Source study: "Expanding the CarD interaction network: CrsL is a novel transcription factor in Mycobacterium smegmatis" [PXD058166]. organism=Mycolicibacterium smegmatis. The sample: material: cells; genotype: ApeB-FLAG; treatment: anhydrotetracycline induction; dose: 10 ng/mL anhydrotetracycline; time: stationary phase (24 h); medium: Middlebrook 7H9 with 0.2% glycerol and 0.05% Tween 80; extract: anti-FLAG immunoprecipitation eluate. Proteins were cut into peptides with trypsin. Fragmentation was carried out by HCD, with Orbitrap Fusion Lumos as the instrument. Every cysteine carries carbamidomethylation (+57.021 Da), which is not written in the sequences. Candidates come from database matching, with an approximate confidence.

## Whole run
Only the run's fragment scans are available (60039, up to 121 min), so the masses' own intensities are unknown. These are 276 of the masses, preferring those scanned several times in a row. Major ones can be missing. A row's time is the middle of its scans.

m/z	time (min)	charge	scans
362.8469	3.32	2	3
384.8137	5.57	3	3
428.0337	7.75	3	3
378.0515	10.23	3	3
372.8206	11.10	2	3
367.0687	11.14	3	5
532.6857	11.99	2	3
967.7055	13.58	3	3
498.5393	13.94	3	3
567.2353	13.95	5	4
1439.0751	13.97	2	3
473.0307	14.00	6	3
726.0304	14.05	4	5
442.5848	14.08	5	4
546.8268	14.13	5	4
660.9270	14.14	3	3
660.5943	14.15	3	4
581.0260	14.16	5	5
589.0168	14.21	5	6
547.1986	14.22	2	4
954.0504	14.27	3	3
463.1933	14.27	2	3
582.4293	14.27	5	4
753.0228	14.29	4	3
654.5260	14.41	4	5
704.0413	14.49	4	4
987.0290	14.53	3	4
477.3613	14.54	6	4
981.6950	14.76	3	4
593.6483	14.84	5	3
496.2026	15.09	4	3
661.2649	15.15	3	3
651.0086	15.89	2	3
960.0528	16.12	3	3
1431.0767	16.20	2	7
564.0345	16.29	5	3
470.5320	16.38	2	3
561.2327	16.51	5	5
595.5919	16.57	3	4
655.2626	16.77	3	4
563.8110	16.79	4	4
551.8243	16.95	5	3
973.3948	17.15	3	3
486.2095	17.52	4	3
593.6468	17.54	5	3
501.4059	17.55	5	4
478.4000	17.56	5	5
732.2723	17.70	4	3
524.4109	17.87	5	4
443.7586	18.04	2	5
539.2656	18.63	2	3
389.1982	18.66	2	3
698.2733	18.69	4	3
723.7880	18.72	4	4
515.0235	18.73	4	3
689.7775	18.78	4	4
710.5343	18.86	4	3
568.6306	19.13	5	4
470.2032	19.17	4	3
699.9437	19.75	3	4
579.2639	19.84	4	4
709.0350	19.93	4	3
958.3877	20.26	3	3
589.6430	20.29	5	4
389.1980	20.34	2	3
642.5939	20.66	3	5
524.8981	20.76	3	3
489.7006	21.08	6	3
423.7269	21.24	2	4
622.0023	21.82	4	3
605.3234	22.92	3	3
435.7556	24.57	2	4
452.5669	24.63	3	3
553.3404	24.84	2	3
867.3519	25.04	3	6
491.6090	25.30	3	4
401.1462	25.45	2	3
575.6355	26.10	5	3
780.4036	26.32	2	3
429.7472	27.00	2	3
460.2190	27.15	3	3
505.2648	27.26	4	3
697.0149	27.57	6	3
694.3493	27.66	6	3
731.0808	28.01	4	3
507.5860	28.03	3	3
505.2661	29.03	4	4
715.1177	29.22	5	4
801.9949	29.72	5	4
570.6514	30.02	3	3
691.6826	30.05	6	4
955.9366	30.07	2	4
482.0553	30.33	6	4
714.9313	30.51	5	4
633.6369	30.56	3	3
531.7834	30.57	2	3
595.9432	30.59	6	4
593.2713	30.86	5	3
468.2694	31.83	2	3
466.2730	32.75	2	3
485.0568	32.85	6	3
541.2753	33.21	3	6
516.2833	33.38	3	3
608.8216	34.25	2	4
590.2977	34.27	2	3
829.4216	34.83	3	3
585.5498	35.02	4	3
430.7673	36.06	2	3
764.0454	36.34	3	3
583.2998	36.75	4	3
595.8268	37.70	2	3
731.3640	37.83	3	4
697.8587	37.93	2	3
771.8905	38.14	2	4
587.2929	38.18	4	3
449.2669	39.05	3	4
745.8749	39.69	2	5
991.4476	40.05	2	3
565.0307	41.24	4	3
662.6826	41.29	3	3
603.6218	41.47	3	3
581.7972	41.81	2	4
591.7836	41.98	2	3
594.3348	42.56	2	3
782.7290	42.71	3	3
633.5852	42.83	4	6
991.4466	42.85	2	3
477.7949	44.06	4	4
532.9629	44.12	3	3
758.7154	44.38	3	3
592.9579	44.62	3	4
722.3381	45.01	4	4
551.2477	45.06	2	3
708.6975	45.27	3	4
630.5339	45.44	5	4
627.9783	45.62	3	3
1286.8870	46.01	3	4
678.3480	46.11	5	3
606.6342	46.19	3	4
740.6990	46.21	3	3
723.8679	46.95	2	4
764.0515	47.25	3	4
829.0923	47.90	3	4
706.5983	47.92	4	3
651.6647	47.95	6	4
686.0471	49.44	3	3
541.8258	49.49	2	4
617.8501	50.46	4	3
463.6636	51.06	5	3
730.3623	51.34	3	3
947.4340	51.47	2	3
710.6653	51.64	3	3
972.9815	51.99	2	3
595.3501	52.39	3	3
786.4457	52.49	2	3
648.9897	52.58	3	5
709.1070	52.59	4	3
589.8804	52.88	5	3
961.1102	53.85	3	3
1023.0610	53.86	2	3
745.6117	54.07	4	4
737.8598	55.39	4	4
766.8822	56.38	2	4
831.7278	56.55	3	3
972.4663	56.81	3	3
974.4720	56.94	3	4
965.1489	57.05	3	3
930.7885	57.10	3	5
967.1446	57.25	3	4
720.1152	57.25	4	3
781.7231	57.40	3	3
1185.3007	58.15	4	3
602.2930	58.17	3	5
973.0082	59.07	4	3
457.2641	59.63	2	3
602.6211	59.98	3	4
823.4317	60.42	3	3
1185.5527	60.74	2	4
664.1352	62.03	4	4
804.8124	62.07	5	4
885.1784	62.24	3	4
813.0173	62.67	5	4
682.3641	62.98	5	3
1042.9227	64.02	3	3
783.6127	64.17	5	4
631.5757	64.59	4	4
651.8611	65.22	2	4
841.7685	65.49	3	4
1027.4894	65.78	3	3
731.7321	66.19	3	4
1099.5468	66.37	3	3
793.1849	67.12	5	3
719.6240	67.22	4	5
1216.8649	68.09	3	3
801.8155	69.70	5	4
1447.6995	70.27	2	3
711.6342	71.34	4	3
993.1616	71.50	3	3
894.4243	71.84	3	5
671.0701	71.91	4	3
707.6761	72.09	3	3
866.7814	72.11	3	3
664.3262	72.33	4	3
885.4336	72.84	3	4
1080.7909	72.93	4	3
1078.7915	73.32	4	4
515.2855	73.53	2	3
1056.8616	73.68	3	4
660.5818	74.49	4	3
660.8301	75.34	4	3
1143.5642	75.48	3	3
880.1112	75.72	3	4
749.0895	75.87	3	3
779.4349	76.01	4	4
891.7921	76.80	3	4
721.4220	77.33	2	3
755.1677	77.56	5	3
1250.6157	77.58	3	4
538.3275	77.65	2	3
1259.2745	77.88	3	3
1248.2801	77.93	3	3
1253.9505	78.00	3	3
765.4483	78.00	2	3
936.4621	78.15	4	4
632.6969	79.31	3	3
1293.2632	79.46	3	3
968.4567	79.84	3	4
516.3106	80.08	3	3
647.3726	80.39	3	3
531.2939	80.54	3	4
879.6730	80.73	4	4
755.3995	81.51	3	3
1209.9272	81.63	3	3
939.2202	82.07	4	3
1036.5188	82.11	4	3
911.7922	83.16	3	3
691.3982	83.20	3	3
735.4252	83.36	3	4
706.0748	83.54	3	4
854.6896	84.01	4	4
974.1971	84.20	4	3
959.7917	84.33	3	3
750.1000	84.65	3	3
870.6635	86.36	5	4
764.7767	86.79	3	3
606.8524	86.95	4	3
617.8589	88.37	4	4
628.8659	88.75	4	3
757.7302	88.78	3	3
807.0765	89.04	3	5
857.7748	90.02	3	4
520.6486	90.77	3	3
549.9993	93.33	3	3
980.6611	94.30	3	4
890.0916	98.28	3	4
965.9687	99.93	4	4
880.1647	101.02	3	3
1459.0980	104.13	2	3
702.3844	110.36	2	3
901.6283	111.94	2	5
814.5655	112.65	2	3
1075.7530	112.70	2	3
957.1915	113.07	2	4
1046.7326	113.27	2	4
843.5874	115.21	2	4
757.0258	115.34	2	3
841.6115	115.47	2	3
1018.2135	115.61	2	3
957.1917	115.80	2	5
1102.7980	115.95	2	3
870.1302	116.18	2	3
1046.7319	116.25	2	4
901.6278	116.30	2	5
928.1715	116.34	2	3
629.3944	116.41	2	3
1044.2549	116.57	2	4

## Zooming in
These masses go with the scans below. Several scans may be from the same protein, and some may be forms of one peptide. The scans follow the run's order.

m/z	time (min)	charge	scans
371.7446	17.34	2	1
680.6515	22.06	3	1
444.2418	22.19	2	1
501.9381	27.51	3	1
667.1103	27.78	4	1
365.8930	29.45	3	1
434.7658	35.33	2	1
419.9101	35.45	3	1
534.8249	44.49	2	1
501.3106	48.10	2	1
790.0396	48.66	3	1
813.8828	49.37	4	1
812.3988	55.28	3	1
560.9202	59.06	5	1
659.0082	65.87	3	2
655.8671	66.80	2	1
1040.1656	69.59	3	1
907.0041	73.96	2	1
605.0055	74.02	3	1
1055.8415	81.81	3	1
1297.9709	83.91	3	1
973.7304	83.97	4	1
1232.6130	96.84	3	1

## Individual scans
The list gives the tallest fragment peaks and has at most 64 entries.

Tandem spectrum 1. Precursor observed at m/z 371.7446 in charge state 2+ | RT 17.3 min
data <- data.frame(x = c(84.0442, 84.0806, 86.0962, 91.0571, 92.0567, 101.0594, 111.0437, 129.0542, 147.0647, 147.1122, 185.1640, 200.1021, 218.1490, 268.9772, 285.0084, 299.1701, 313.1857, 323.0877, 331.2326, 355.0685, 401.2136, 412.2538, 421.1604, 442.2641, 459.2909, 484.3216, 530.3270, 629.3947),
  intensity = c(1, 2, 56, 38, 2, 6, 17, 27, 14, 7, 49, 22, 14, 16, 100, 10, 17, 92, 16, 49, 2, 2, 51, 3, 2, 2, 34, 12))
Candidates:
1. IVAQLAK | 95%
Protein: 3-ketoacyl-CoA thiolase (MSMEG_0373, A0QPE8)
Fragment matches:
84.0442  imm(Q-NH3)
84.0806  imm(K-NH3)
86.0962  imm(L/I)
147.1122  y1
185.1640  a2
218.1490  y2
299.1701  int VAQ
313.1857  int AQL
331.2326  y3
412.2538  b4
442.2641  y4-NH3
459.2909  y4
530.3270  y5
629.3947  y6

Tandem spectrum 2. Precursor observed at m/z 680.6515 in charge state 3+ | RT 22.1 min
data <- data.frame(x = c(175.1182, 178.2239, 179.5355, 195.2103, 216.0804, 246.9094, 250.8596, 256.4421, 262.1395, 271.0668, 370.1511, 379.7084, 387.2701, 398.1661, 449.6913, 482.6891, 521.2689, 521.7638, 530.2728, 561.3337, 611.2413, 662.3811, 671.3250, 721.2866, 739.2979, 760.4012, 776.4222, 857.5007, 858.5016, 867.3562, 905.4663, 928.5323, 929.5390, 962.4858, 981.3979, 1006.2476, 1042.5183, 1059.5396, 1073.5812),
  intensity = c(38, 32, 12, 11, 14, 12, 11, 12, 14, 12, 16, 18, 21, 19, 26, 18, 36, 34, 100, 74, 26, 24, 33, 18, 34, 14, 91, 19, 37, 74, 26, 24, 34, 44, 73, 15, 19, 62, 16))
Candidates:
1. [Acetyl]-SDQHTQQNPGENTSSLVR | 99%
Protein: Branched-chain amino acid ABC transporter, permease protein (MSMEG_3249, A0QXC2)
Fragment matches:
175.1182  y1
370.1511  b6^2
379.7084  y7-H2O^2
387.2701  y3
398.1661  int NPGE
482.6891  b8-NH3^2
521.2689  y10-H2O^2
521.7638  y10-NH3^2
530.2728  y10^2
561.3337  y5
611.2413  b5
662.3811  y6
721.2866  b6-H2O
739.2979  b6
776.4222  y7
867.3562  b7
905.4663  y8
962.4858  y9
981.3979  b8
1042.5183  y10-NH3
1059.5396  y10

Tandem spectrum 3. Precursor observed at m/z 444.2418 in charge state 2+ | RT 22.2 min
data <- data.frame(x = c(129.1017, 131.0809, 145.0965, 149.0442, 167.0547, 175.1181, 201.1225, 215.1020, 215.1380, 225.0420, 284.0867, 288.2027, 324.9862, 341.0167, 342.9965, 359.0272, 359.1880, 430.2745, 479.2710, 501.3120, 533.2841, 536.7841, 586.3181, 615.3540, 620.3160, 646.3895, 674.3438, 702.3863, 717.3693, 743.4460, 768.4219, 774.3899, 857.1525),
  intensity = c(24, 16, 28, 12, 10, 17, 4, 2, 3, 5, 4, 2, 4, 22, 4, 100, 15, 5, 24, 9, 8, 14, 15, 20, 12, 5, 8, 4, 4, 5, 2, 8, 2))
Candidates:
1. IGPSGMAVR | 99%
Protein: Low molecular weight protein antigen 6 PH domain-containing protein (MSMEG_3074, A0QWV2)
Fragment matches:
175.1181  y1
359.1880  y7^2
533.2841  y5
620.3160  y6
717.3693  y7
774.3899  y8

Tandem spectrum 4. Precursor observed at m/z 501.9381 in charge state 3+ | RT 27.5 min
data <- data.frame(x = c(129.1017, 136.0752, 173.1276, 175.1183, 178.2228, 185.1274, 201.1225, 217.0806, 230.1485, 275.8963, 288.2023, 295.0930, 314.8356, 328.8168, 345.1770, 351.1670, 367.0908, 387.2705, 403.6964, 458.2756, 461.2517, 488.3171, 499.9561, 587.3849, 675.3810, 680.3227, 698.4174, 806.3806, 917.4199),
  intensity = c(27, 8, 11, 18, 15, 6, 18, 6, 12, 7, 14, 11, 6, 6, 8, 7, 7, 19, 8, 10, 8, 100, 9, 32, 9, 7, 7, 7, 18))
Candidates:
1. TKDLTDDQVTVLR | 99%
Protein: Small ribosomal subunit protein uS13 (rpsM, A0QSL5)
Fragment matches:
173.1276  int VT-CO
175.1183  y1
201.1225  int VT
217.0806  int TD
230.1485  b2
288.2023  y2
345.1770  b3
387.2705  y3
488.3171  y4
587.3849  y5
698.4174  y6-NH3
917.4199  b8

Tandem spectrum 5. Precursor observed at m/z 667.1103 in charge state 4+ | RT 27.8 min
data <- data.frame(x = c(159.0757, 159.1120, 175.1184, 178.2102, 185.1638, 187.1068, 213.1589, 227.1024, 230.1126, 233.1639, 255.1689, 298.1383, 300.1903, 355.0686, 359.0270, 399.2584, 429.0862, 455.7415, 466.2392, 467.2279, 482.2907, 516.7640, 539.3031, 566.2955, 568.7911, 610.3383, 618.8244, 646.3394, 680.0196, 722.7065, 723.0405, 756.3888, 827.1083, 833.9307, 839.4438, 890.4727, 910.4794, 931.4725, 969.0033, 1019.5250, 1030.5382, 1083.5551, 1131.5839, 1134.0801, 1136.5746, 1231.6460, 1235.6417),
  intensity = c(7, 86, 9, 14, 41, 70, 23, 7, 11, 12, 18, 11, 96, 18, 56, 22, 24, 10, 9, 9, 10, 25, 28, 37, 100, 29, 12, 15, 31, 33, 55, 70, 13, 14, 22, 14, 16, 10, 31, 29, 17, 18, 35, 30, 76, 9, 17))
Candidates:
1. SVLVTGATGTLGHHVVPEATQAGHAVR | 99%
Protein: NAD(P)-binding domain-containing protein (MSMEI_5350, I7GE98)
Fragment matches:
159.0757  int TG
159.1120  a2
175.1184  y1
185.1638  int VL-CO
187.1068  b2
213.1589  int VL
227.1024  int PE
230.1126  int TQ
298.1383  int PEA
300.1903  b3
399.2584  b4
455.7415  y9^2
482.2907  b5-H2O
539.3031  y5
568.7911  y11^2
610.3383  y6
646.3394  y19^3
680.0196  y20^3
722.7065  y22^3
723.0405  y22^3 M+1
756.3888  y23^3
827.1083  y25^3
839.4438  y8
910.4794  y9
969.0033  y19^2
1019.5250  y20^2
1083.5551  y22^2
1134.0801  y23^2
1136.5746  y11
1231.6460  y25-NH3^2
1235.6417  y12

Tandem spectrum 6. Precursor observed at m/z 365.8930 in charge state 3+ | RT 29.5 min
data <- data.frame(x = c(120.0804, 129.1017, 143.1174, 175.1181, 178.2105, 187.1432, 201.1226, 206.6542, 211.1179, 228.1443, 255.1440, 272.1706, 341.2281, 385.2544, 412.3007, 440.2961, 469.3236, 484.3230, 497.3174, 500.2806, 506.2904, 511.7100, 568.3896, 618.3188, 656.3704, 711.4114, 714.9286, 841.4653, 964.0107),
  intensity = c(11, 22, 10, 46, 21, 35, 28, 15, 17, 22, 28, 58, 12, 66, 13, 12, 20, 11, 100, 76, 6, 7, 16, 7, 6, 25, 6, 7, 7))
Candidates:
1. ARLVGVDLPR | 99%
Protein: Small ribosomal subunit protein uS13 (rpsM, A0QSL5)
Fragment matches:
175.1181  y1
211.1179  b2-NH3
228.1443  b2
255.1440  y2-NH3
272.1706  y2
341.2281  b3
385.2544  y3
412.3007  a4
440.2961  b4
469.3236  a5
497.3174  b5
500.2806  y4
656.3704  y6
711.4114  b7

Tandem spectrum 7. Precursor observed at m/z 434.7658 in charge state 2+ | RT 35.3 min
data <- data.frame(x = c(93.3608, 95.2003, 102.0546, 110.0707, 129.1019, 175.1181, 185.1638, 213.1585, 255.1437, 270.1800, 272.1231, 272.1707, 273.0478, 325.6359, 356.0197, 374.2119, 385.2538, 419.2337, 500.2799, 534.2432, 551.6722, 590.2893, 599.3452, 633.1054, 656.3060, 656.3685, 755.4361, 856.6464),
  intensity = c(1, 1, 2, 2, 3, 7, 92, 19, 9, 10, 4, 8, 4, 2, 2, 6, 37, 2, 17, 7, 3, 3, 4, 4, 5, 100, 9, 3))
Relative to scan 6, this peptide measures about 227.14 Da lighter. Shared peaks include scan 6's y1, y2, y3, y4 and y6. Shifted by that mass: scan 6's b4 to 213.1585 (b2 here), b5 to 270.1800 (b3 here).
Candidates:
1. LVGVDLPR | 99%
Protein: Small ribosomal subunit protein uS13 (rpsM, A0QSL5)
Fragment matches:
175.1181  y1
185.1638  a2
213.1585  b2
255.1437  y2-NH3
270.1800  b3
272.1231  int GVD
272.1707  y2
385.2538  y3
500.2799  y4
599.3452  y5
656.3685  y6
755.4361  y7

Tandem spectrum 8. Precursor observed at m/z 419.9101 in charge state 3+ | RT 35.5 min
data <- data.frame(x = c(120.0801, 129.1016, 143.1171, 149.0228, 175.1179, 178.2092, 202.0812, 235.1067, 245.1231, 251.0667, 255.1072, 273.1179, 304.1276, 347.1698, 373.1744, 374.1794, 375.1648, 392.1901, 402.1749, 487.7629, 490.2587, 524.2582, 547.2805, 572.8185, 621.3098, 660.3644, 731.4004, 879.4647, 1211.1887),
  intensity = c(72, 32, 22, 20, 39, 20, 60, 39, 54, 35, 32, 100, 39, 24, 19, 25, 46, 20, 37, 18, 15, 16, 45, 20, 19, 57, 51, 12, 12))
Candidates:
1. LGLDKALGSIDR | 99%
Protein: 3-ketoacyl-CoA thiolase (MSMEG_0373, A0QPE8)
Fragment matches:
143.1171  a2
175.1179  y1
273.1179  y2-NH3
487.7629  y9^2
490.2587  y4
547.2805  y5
572.8185  y11^2
660.3644  y6
731.4004  y7

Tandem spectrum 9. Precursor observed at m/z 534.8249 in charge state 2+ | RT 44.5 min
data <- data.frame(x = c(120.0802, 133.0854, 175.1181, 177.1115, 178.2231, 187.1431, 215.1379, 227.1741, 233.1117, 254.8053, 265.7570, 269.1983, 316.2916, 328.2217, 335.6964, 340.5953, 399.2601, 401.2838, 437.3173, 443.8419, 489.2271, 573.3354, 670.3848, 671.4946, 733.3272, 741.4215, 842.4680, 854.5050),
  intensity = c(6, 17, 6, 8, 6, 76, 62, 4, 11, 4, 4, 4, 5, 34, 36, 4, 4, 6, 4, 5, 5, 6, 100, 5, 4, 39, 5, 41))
Candidates:
1. TLLAPGDIIR | 99%
Protein: Branched-chain amino acid ABC transporter, permease protein (MSMEG_3249, A0QXC2)
Fragment matches:
175.1181  y1
187.1431  a2
215.1379  b2
227.1741  int LL
328.2217  b3
335.6964  y6^2
399.2601  b4
401.2838  y3
573.3354  y5
670.3848  y6
741.4215  y7
854.5050  y8

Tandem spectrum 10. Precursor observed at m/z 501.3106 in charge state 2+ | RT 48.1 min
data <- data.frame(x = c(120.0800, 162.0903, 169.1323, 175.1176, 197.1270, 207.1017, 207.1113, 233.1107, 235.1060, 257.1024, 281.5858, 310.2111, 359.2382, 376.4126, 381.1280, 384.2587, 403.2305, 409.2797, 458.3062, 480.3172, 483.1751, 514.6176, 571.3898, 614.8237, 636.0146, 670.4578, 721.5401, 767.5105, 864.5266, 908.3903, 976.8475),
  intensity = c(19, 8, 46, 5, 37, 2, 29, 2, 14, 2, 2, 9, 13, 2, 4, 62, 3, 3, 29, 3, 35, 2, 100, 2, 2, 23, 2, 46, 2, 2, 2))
Candidates:
1. FSPVLVALR | 99%
Protein: NAD(P)-binding domain-containing protein (MSMEI_5350, I7GE98)
Fragment matches:
120.0800  imm(F)
169.1323  int PV-CO
175.1176  y1
197.1270  int PV
207.1113  a2
235.1060  b2
310.2111  int PVL
359.2382  y3
384.2587  y7^2
409.2797  int PVLV
458.3062  y4
480.3172  int PVLVA
571.3898  y5
670.4578  y6
767.5105  y7

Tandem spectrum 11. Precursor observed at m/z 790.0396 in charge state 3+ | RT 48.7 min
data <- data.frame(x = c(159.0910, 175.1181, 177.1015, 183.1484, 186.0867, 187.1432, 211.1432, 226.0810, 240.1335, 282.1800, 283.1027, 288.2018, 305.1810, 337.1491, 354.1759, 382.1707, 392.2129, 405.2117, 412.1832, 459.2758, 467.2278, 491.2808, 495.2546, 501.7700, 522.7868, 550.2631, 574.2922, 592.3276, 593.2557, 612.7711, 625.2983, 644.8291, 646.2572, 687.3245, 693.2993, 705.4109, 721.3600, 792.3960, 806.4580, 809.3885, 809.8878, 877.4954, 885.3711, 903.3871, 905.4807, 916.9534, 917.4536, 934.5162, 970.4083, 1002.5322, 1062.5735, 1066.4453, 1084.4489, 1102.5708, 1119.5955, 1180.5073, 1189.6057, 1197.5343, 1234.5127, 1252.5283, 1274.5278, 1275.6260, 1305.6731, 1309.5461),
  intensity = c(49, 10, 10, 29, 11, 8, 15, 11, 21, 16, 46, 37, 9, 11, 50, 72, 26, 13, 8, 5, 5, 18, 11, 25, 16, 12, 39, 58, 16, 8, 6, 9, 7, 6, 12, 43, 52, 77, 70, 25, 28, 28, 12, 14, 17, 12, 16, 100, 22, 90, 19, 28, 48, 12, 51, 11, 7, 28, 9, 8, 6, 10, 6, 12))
Candidates:
1. YESAAAGGVDTASDAPIAFGNDLR | 90%
Protein: 3-ketoacyl-CoA thiolase (MSMEG_0373, A0QPE8)
Fragment matches:
175.1181  y1
186.0867  int AGG
282.1800  int API
288.2018  y2
501.7700  y9^2
574.2922  y5
593.2557  b6
721.3600  y6
792.3960  y7
903.3871  b10-H2O
905.4807  y8
1002.5322  y9
1180.5073  b13
1275.6260  y12

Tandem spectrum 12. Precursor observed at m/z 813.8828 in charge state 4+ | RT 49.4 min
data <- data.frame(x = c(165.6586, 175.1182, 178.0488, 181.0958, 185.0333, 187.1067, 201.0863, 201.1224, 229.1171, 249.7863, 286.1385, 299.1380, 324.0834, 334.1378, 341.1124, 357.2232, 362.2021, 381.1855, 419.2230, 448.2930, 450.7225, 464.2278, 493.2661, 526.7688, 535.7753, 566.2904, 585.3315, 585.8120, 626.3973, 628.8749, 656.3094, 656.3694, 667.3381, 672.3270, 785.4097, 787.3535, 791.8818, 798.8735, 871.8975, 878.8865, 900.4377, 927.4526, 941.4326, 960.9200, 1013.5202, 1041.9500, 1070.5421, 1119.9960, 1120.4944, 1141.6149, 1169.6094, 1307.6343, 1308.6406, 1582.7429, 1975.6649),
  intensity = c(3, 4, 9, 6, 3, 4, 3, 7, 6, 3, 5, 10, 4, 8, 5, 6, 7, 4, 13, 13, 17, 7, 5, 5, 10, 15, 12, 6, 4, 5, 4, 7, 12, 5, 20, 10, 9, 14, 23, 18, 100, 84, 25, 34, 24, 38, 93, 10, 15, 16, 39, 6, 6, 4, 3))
Candidates: no confident match

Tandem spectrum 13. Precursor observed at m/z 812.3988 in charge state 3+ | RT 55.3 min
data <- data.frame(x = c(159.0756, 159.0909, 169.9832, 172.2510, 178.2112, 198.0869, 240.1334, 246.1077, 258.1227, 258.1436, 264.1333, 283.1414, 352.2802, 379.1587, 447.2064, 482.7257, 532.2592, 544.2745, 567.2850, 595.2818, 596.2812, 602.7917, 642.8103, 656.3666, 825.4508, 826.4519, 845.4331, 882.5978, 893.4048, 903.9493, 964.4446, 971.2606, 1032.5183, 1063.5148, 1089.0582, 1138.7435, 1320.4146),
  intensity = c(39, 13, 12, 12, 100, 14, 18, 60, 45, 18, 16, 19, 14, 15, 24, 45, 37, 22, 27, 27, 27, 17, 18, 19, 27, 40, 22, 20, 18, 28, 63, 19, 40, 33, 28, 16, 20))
Candidates:
1. SGAHLTPDNAVGTVTFQQYLASGT | 60%
2. something unlisted | 40%
Protein: NAD(P)-binding domain-containing protein (MSMEI_5350, I7GE98), if the peptide is right
Fragment matches:
159.0756  y2-H2O
198.0869  b3-H2O
240.1334  int VGT-H2O
246.1077  y3-H2O
258.1436  int VGT
447.2064  b9^2
482.7257  b10^2
532.2592  b11^2
567.2850  b6
893.4048  b9
964.4446  b10
1063.5148  b11

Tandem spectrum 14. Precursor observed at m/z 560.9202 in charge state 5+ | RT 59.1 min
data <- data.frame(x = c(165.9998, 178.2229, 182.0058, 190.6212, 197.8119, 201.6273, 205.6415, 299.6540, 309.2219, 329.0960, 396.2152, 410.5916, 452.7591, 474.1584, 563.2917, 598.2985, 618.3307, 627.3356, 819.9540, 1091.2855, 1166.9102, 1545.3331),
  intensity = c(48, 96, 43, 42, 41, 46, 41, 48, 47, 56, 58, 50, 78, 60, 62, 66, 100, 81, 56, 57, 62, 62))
Candidates:
1. RNNVGHLIYVSIVGIDKIPLPYYR selected as M+1 | 60%
2. something unlisted | 40%
Protein: NAD(P)-binding domain-containing protein (MSMEI_5350, I7GE98), if the peptide is right
Fragment matches:
299.6540  y4^2
396.2152  b7^2
452.7591  b8^2
598.2985  y4
618.3307  b11-H2O^2
627.3356  b11^2

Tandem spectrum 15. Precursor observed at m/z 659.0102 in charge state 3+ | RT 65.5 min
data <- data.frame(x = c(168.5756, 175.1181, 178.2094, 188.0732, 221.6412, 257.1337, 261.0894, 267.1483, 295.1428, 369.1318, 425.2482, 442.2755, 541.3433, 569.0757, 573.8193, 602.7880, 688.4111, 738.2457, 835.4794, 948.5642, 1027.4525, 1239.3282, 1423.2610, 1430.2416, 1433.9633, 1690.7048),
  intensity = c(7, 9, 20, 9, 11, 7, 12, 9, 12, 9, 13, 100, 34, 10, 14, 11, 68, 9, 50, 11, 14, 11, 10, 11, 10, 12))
Candidates:
1. MEEFKQFSLFFVPVAR | 90%
Protein: Zinc-ribbon 15 domain-containing protein (MSMEI_6567, I7FVN0)
Fragment matches:
175.1181  y1
221.6412  y4^2
261.0894  b2
267.1483  int FF-CO
295.1428  int FF
425.2482  y4-NH3
442.2755  y4
541.3433  y5
688.4111  y6
835.4794  y7
948.5642  y8
1027.4525  b8

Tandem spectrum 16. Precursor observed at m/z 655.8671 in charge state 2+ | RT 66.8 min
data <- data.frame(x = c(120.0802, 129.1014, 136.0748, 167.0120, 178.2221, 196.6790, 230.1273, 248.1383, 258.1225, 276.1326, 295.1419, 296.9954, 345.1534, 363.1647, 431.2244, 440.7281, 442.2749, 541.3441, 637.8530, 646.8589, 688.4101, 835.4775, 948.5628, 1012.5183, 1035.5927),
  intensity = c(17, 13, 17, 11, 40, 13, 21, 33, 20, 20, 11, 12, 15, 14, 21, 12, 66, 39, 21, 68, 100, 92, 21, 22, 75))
Against scan 15, the neutral mass is about 664.29 Da lighter. The peaks in common include that scan's y4, y5, y6, y7 and y8. Moved by the same mass: scan 15's b8 to 363.1647 (b3 here).
Candidates:
1. QFSLFFVPVAR | 99%
Protein: Zinc-ribbon 15 domain-containing protein (MSMEI_6567, I7FVN0)
Fragment matches:
120.0802  imm(F)
248.1383  a2
258.1225  b2-H2O
276.1326  b2
295.1419  int FF
345.1534  b3-H2O
363.1647  b3
442.2749  y4
541.3441  y5
646.8589  precursor-H2O^2
688.4101  y6
835.4775  y7
948.5628  y8
1035.5927  y9

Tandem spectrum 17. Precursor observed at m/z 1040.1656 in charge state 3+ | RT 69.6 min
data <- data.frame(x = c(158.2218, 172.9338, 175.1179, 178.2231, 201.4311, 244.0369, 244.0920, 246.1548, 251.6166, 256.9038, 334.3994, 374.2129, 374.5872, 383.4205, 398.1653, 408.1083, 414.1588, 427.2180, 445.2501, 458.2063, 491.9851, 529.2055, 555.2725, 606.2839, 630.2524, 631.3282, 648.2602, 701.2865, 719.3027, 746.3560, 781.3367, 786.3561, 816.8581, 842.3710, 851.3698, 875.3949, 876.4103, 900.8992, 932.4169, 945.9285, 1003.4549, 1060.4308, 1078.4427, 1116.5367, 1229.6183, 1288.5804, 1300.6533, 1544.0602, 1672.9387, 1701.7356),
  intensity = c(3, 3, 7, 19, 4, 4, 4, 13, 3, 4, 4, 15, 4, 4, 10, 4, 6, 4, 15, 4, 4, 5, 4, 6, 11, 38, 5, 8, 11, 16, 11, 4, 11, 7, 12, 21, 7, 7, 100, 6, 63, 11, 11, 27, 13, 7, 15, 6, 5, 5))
Candidates:
1. AGDATMTAGNSTPLTDGASVALLAGEDWAQAR | 99%
Protein: 3-ketoacyl-CoA thiolase (MSMEG_0373, A0QPE8)
Fragment matches:
175.1179  y1
244.0920  b3
246.1548  y2
374.2129  y3
398.1653  b5-H2O
427.2180  int PLTD
445.2501  y4
529.2055  b6-H2O
555.2725  int PLTDGA
630.2524  b7-H2O
631.3282  y5
648.2602  b7
701.2865  b8-H2O
719.3027  b8
746.3560  y6
875.3949  y7
932.4169  y8
1003.4549  y9
1060.4308  b12-H2O
1078.4427  b12
1116.5367  y10
1229.6183  y11
1288.5804  b14
1300.6533  y12
1701.7356  b19-H2O

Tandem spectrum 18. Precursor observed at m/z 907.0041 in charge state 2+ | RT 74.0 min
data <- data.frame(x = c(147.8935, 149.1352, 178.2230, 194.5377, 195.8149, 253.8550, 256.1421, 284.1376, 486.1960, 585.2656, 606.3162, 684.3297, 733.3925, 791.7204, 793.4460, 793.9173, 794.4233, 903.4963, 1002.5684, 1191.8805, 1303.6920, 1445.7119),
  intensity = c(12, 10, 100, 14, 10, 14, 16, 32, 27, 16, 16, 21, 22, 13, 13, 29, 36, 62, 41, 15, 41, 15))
Candidates:
1. LIPWSDVVGLSFPVGAR | 90%
Protein: Low molecular weight protein antigen 6 PH domain-containing protein (MSMEG_3074, A0QWV2)
Fragment matches:
486.1960  int PWSD
585.2656  int PWSDV
684.3297  int PWSDVV
733.3925  y7
793.9173  y15^2
794.4233  y15^2 M+1
903.4963  y9
1002.5684  y10
1303.6920  y13

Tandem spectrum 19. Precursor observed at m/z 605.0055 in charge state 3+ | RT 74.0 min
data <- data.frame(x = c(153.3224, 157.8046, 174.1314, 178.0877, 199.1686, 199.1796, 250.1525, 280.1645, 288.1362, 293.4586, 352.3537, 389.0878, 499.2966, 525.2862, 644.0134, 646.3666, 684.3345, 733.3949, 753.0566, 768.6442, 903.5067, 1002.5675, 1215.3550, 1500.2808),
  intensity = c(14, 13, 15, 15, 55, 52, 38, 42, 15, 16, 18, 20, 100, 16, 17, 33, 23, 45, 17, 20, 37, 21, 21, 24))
Same neutral mass as scan 18, in a different charge state and at about the same time. Shared peaks include that scan's y7, y9 and y10.
Candidates:
1. LIPWSDVVGLSFPVGAR | 90%
Protein: Low molecular weight protein antigen 6 PH domain-containing protein (MSMEG_3074, A0QWV2)
Fragment matches:
199.1796  a2
250.1525  y5^2
499.2966  y5
646.3666  y6
684.3345  int PWSDVV
733.3949  y7
903.5067  y9
1002.5675  y10

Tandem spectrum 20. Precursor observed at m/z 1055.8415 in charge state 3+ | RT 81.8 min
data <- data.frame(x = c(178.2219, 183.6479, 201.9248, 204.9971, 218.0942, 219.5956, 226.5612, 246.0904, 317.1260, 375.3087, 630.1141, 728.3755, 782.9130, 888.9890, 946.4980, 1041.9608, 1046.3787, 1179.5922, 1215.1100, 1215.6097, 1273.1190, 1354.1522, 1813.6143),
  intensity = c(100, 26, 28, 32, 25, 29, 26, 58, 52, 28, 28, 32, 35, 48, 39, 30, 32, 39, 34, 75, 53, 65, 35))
Candidates:
1. NMAAAYDAGFFDDLVTPFLGVYRDNNLR | 90%
Protein: 3-ketoacyl-CoA thiolase (MSMEG_0373, A0QPE8)
Fragment matches:
218.0942  a2
246.0904  b2
317.1260  b3
782.9130  y13^2
888.9890  y15^2
946.4980  y16^2
1179.5922  y20^2
1215.1100  y21^2
1215.6097  y21^2 M+1
1354.1522  y23^2

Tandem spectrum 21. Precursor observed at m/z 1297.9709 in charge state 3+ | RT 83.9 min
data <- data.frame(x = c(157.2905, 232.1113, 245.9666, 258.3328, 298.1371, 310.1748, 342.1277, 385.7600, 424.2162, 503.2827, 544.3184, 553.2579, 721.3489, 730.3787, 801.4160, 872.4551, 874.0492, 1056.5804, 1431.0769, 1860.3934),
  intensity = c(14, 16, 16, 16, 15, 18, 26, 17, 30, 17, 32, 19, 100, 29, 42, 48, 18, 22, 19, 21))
Candidates:
1. ECVLGSALSPYTPAFDIQQACGTGLQAAIAAADGIAAGR | 60%
2. something unlisted | 40%
Protein: 3-ketoacyl-CoA thiolase (MSMEG_0373, A0QPE8), if the peptide is right
Fragment matches:
544.3184  y6
730.3787  y8
801.4160  y9
872.4551  y10
1056.5804  y12

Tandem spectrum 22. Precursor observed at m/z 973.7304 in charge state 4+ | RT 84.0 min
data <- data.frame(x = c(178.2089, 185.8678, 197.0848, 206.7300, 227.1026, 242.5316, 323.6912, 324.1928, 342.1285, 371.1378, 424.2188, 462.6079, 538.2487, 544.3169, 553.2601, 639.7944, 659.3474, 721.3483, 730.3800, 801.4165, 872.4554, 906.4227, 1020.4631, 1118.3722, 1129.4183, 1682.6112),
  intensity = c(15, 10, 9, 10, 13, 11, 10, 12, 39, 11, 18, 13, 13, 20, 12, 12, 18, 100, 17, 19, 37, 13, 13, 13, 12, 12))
Candidates:
1. ECVLGSALSPYTPAFDIQQACGTGLQAAIAAADGIAAGR | 60%
2. something unlisted | 40%
Protein: 3-ketoacyl-CoA thiolase (MSMEG_0373, A0QPE8), if the peptide is right
Fragment matches:
371.1378  b3-H2O
544.3169  y6
659.3474  y7
730.3800  y8
801.4165  y9
872.4554  y10

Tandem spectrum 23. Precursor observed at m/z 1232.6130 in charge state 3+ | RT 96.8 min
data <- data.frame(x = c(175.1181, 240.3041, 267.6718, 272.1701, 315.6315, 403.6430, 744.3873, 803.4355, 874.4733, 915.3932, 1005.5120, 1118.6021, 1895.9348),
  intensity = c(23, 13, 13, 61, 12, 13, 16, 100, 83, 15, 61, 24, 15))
Candidates:
1. GLEPLAYFVDAETAAVDYVNGPDGLLMAPTYAVPR | 60%
2. something unlisted | 40%
Protein: 3-ketoacyl-CoA thiolase (MSMEG_0373, A0QPE8), if the peptide is right
Fragment matches:
175.1181  y1
272.1701  y2
744.3873  b7
803.4355  y7
874.4733  y8
1005.5120  y9
1118.6021  y10

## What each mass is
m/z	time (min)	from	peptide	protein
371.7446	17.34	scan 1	IVAQLAK	3-ketoacyl-CoA thiolase (A0QPE8)
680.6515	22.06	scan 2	[Acetyl]-SDQHTQQNPGENTSSLVR	Branched-chain amino acid ABC transporter, permease protein (A0QXC2)
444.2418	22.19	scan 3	IGPSGMAVR	Low molecular weight protein antigen 6 PH domain-containing protein (A0QWV2)
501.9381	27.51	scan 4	TKDLTDDQVTVLR	rpsM
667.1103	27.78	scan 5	SVLVTGATGTLGHHVVPEATQAGHAVR	NAD(P)-binding domain-containing protein (I7GE98)
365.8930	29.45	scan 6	ARLVGVDLPR	rpsM
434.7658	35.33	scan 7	LVGVDLPR	rpsM
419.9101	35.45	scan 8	LGLDKALGSIDR	3-ketoacyl-CoA thiolase (A0QPE8)
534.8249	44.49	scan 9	TLLAPGDIIR	Branched-chain amino acid ABC transporter, permease protein (A0QXC2)
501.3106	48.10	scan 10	FSPVLVALR	NAD(P)-binding domain-containing protein (I7GE98)
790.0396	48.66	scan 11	YESAAAGGVDTASDAPIAFGNDLR	3-ketoacyl-CoA thiolase (A0QPE8)
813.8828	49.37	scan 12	unlabelled	-
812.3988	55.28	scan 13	SGAHLTPDNAVGTVTFQQYLASGT (uncertain)	NAD(P)-binding domain-containing protein (I7GE98), if the peptide is right
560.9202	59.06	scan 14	RNNVGHLIYVSIVGIDKIPLPYYR selected as M+1 (uncertain)	NAD(P)-binding domain-containing protein (I7GE98), if the peptide is right
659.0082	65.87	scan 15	MEEFKQFSLFFVPVAR	Zinc-ribbon 15 domain-containing protein (I7FVN0)
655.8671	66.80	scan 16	QFSLFFVPVAR	Zinc-ribbon 15 domain-containing protein (I7FVN0)
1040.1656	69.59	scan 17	AGDATMTAGNSTPLTDGASVALLAGEDWAQAR	3-ketoacyl-CoA thiolase (A0QPE8)
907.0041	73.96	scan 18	LIPWSDVVGLSFPVGAR	Low molecular weight protein antigen 6 PH domain-containing protein (A0QWV2)
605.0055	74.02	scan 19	LIPWSDVVGLSFPVGAR	Low molecular weight protein antigen 6 PH domain-containing protein (A0QWV2)
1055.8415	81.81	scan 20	NMAAAYDAGFFDDLVTPFLGVYRDNNLR	3-ketoacyl-CoA thiolase (A0QPE8)
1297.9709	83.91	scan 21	ECVLGSALSPYTPAFDIQQACGTGLQAAIAAADGIAAGR (uncertain)	3-ketoacyl-CoA thiolase (A0QPE8), if the peptide is right
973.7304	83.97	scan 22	ECVLGSALSPYTPAFDIQQACGTGLQAAIAAADGIAAGR (uncertain)	3-ketoacyl-CoA thiolase (A0QPE8), if the peptide is right
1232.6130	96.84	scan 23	GLEPLAYFVDAETAAVDYVNGPDGLLMAPTYAVPR (uncertain)	3-ketoacyl-CoA thiolase (A0QPE8), if the peptide is right

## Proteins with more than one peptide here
- Scans 1, 8, 11, 17 and 20: 5 peptides of 3-ketoacyl-CoA thiolase (MSMEG_0373, A0QPE8). These scans cover residues 112-135, 205-232, 251-282, 359-370 and 393-399 of its 432 residues. Scans 21, 22 and 23 may belong here too.
- Scans 2 and 9: 2 peptides of Branched-chain amino acid ABC transporter, permease protein (MSMEG_3249, A0QXC2). These scans cover residues 2-29 of its 404 residues.
- Scans 3, 18 and 19: 2 peptides of Low molecular weight protein antigen 6 PH domain-containing protein (MSMEG_3074, A0QWV2). These scans cover residues 81-89 and 96-112 of its 157 residues.
- Scans 4, 6 and 7: 3 peptides of Small ribosomal subunit protein uS13 (rpsM, A0QSL5). These scans cover residues 2-11 and 45-57 of its 124 residues.
- Scans 5 and 10: 2 peptides of NAD(P)-binding domain-containing protein (MSMEI_5350, I7GE98). These scans cover residues 7-33 and 154-162 of its 256 residues. Scans 13 and 14 may belong here too.
- Scans 15 and 16: 2 peptides of Zinc-ribbon 15 domain-containing protein (MSMEI_6567, I7FVN0). These scans cover residues 38-53 of its 73 residues.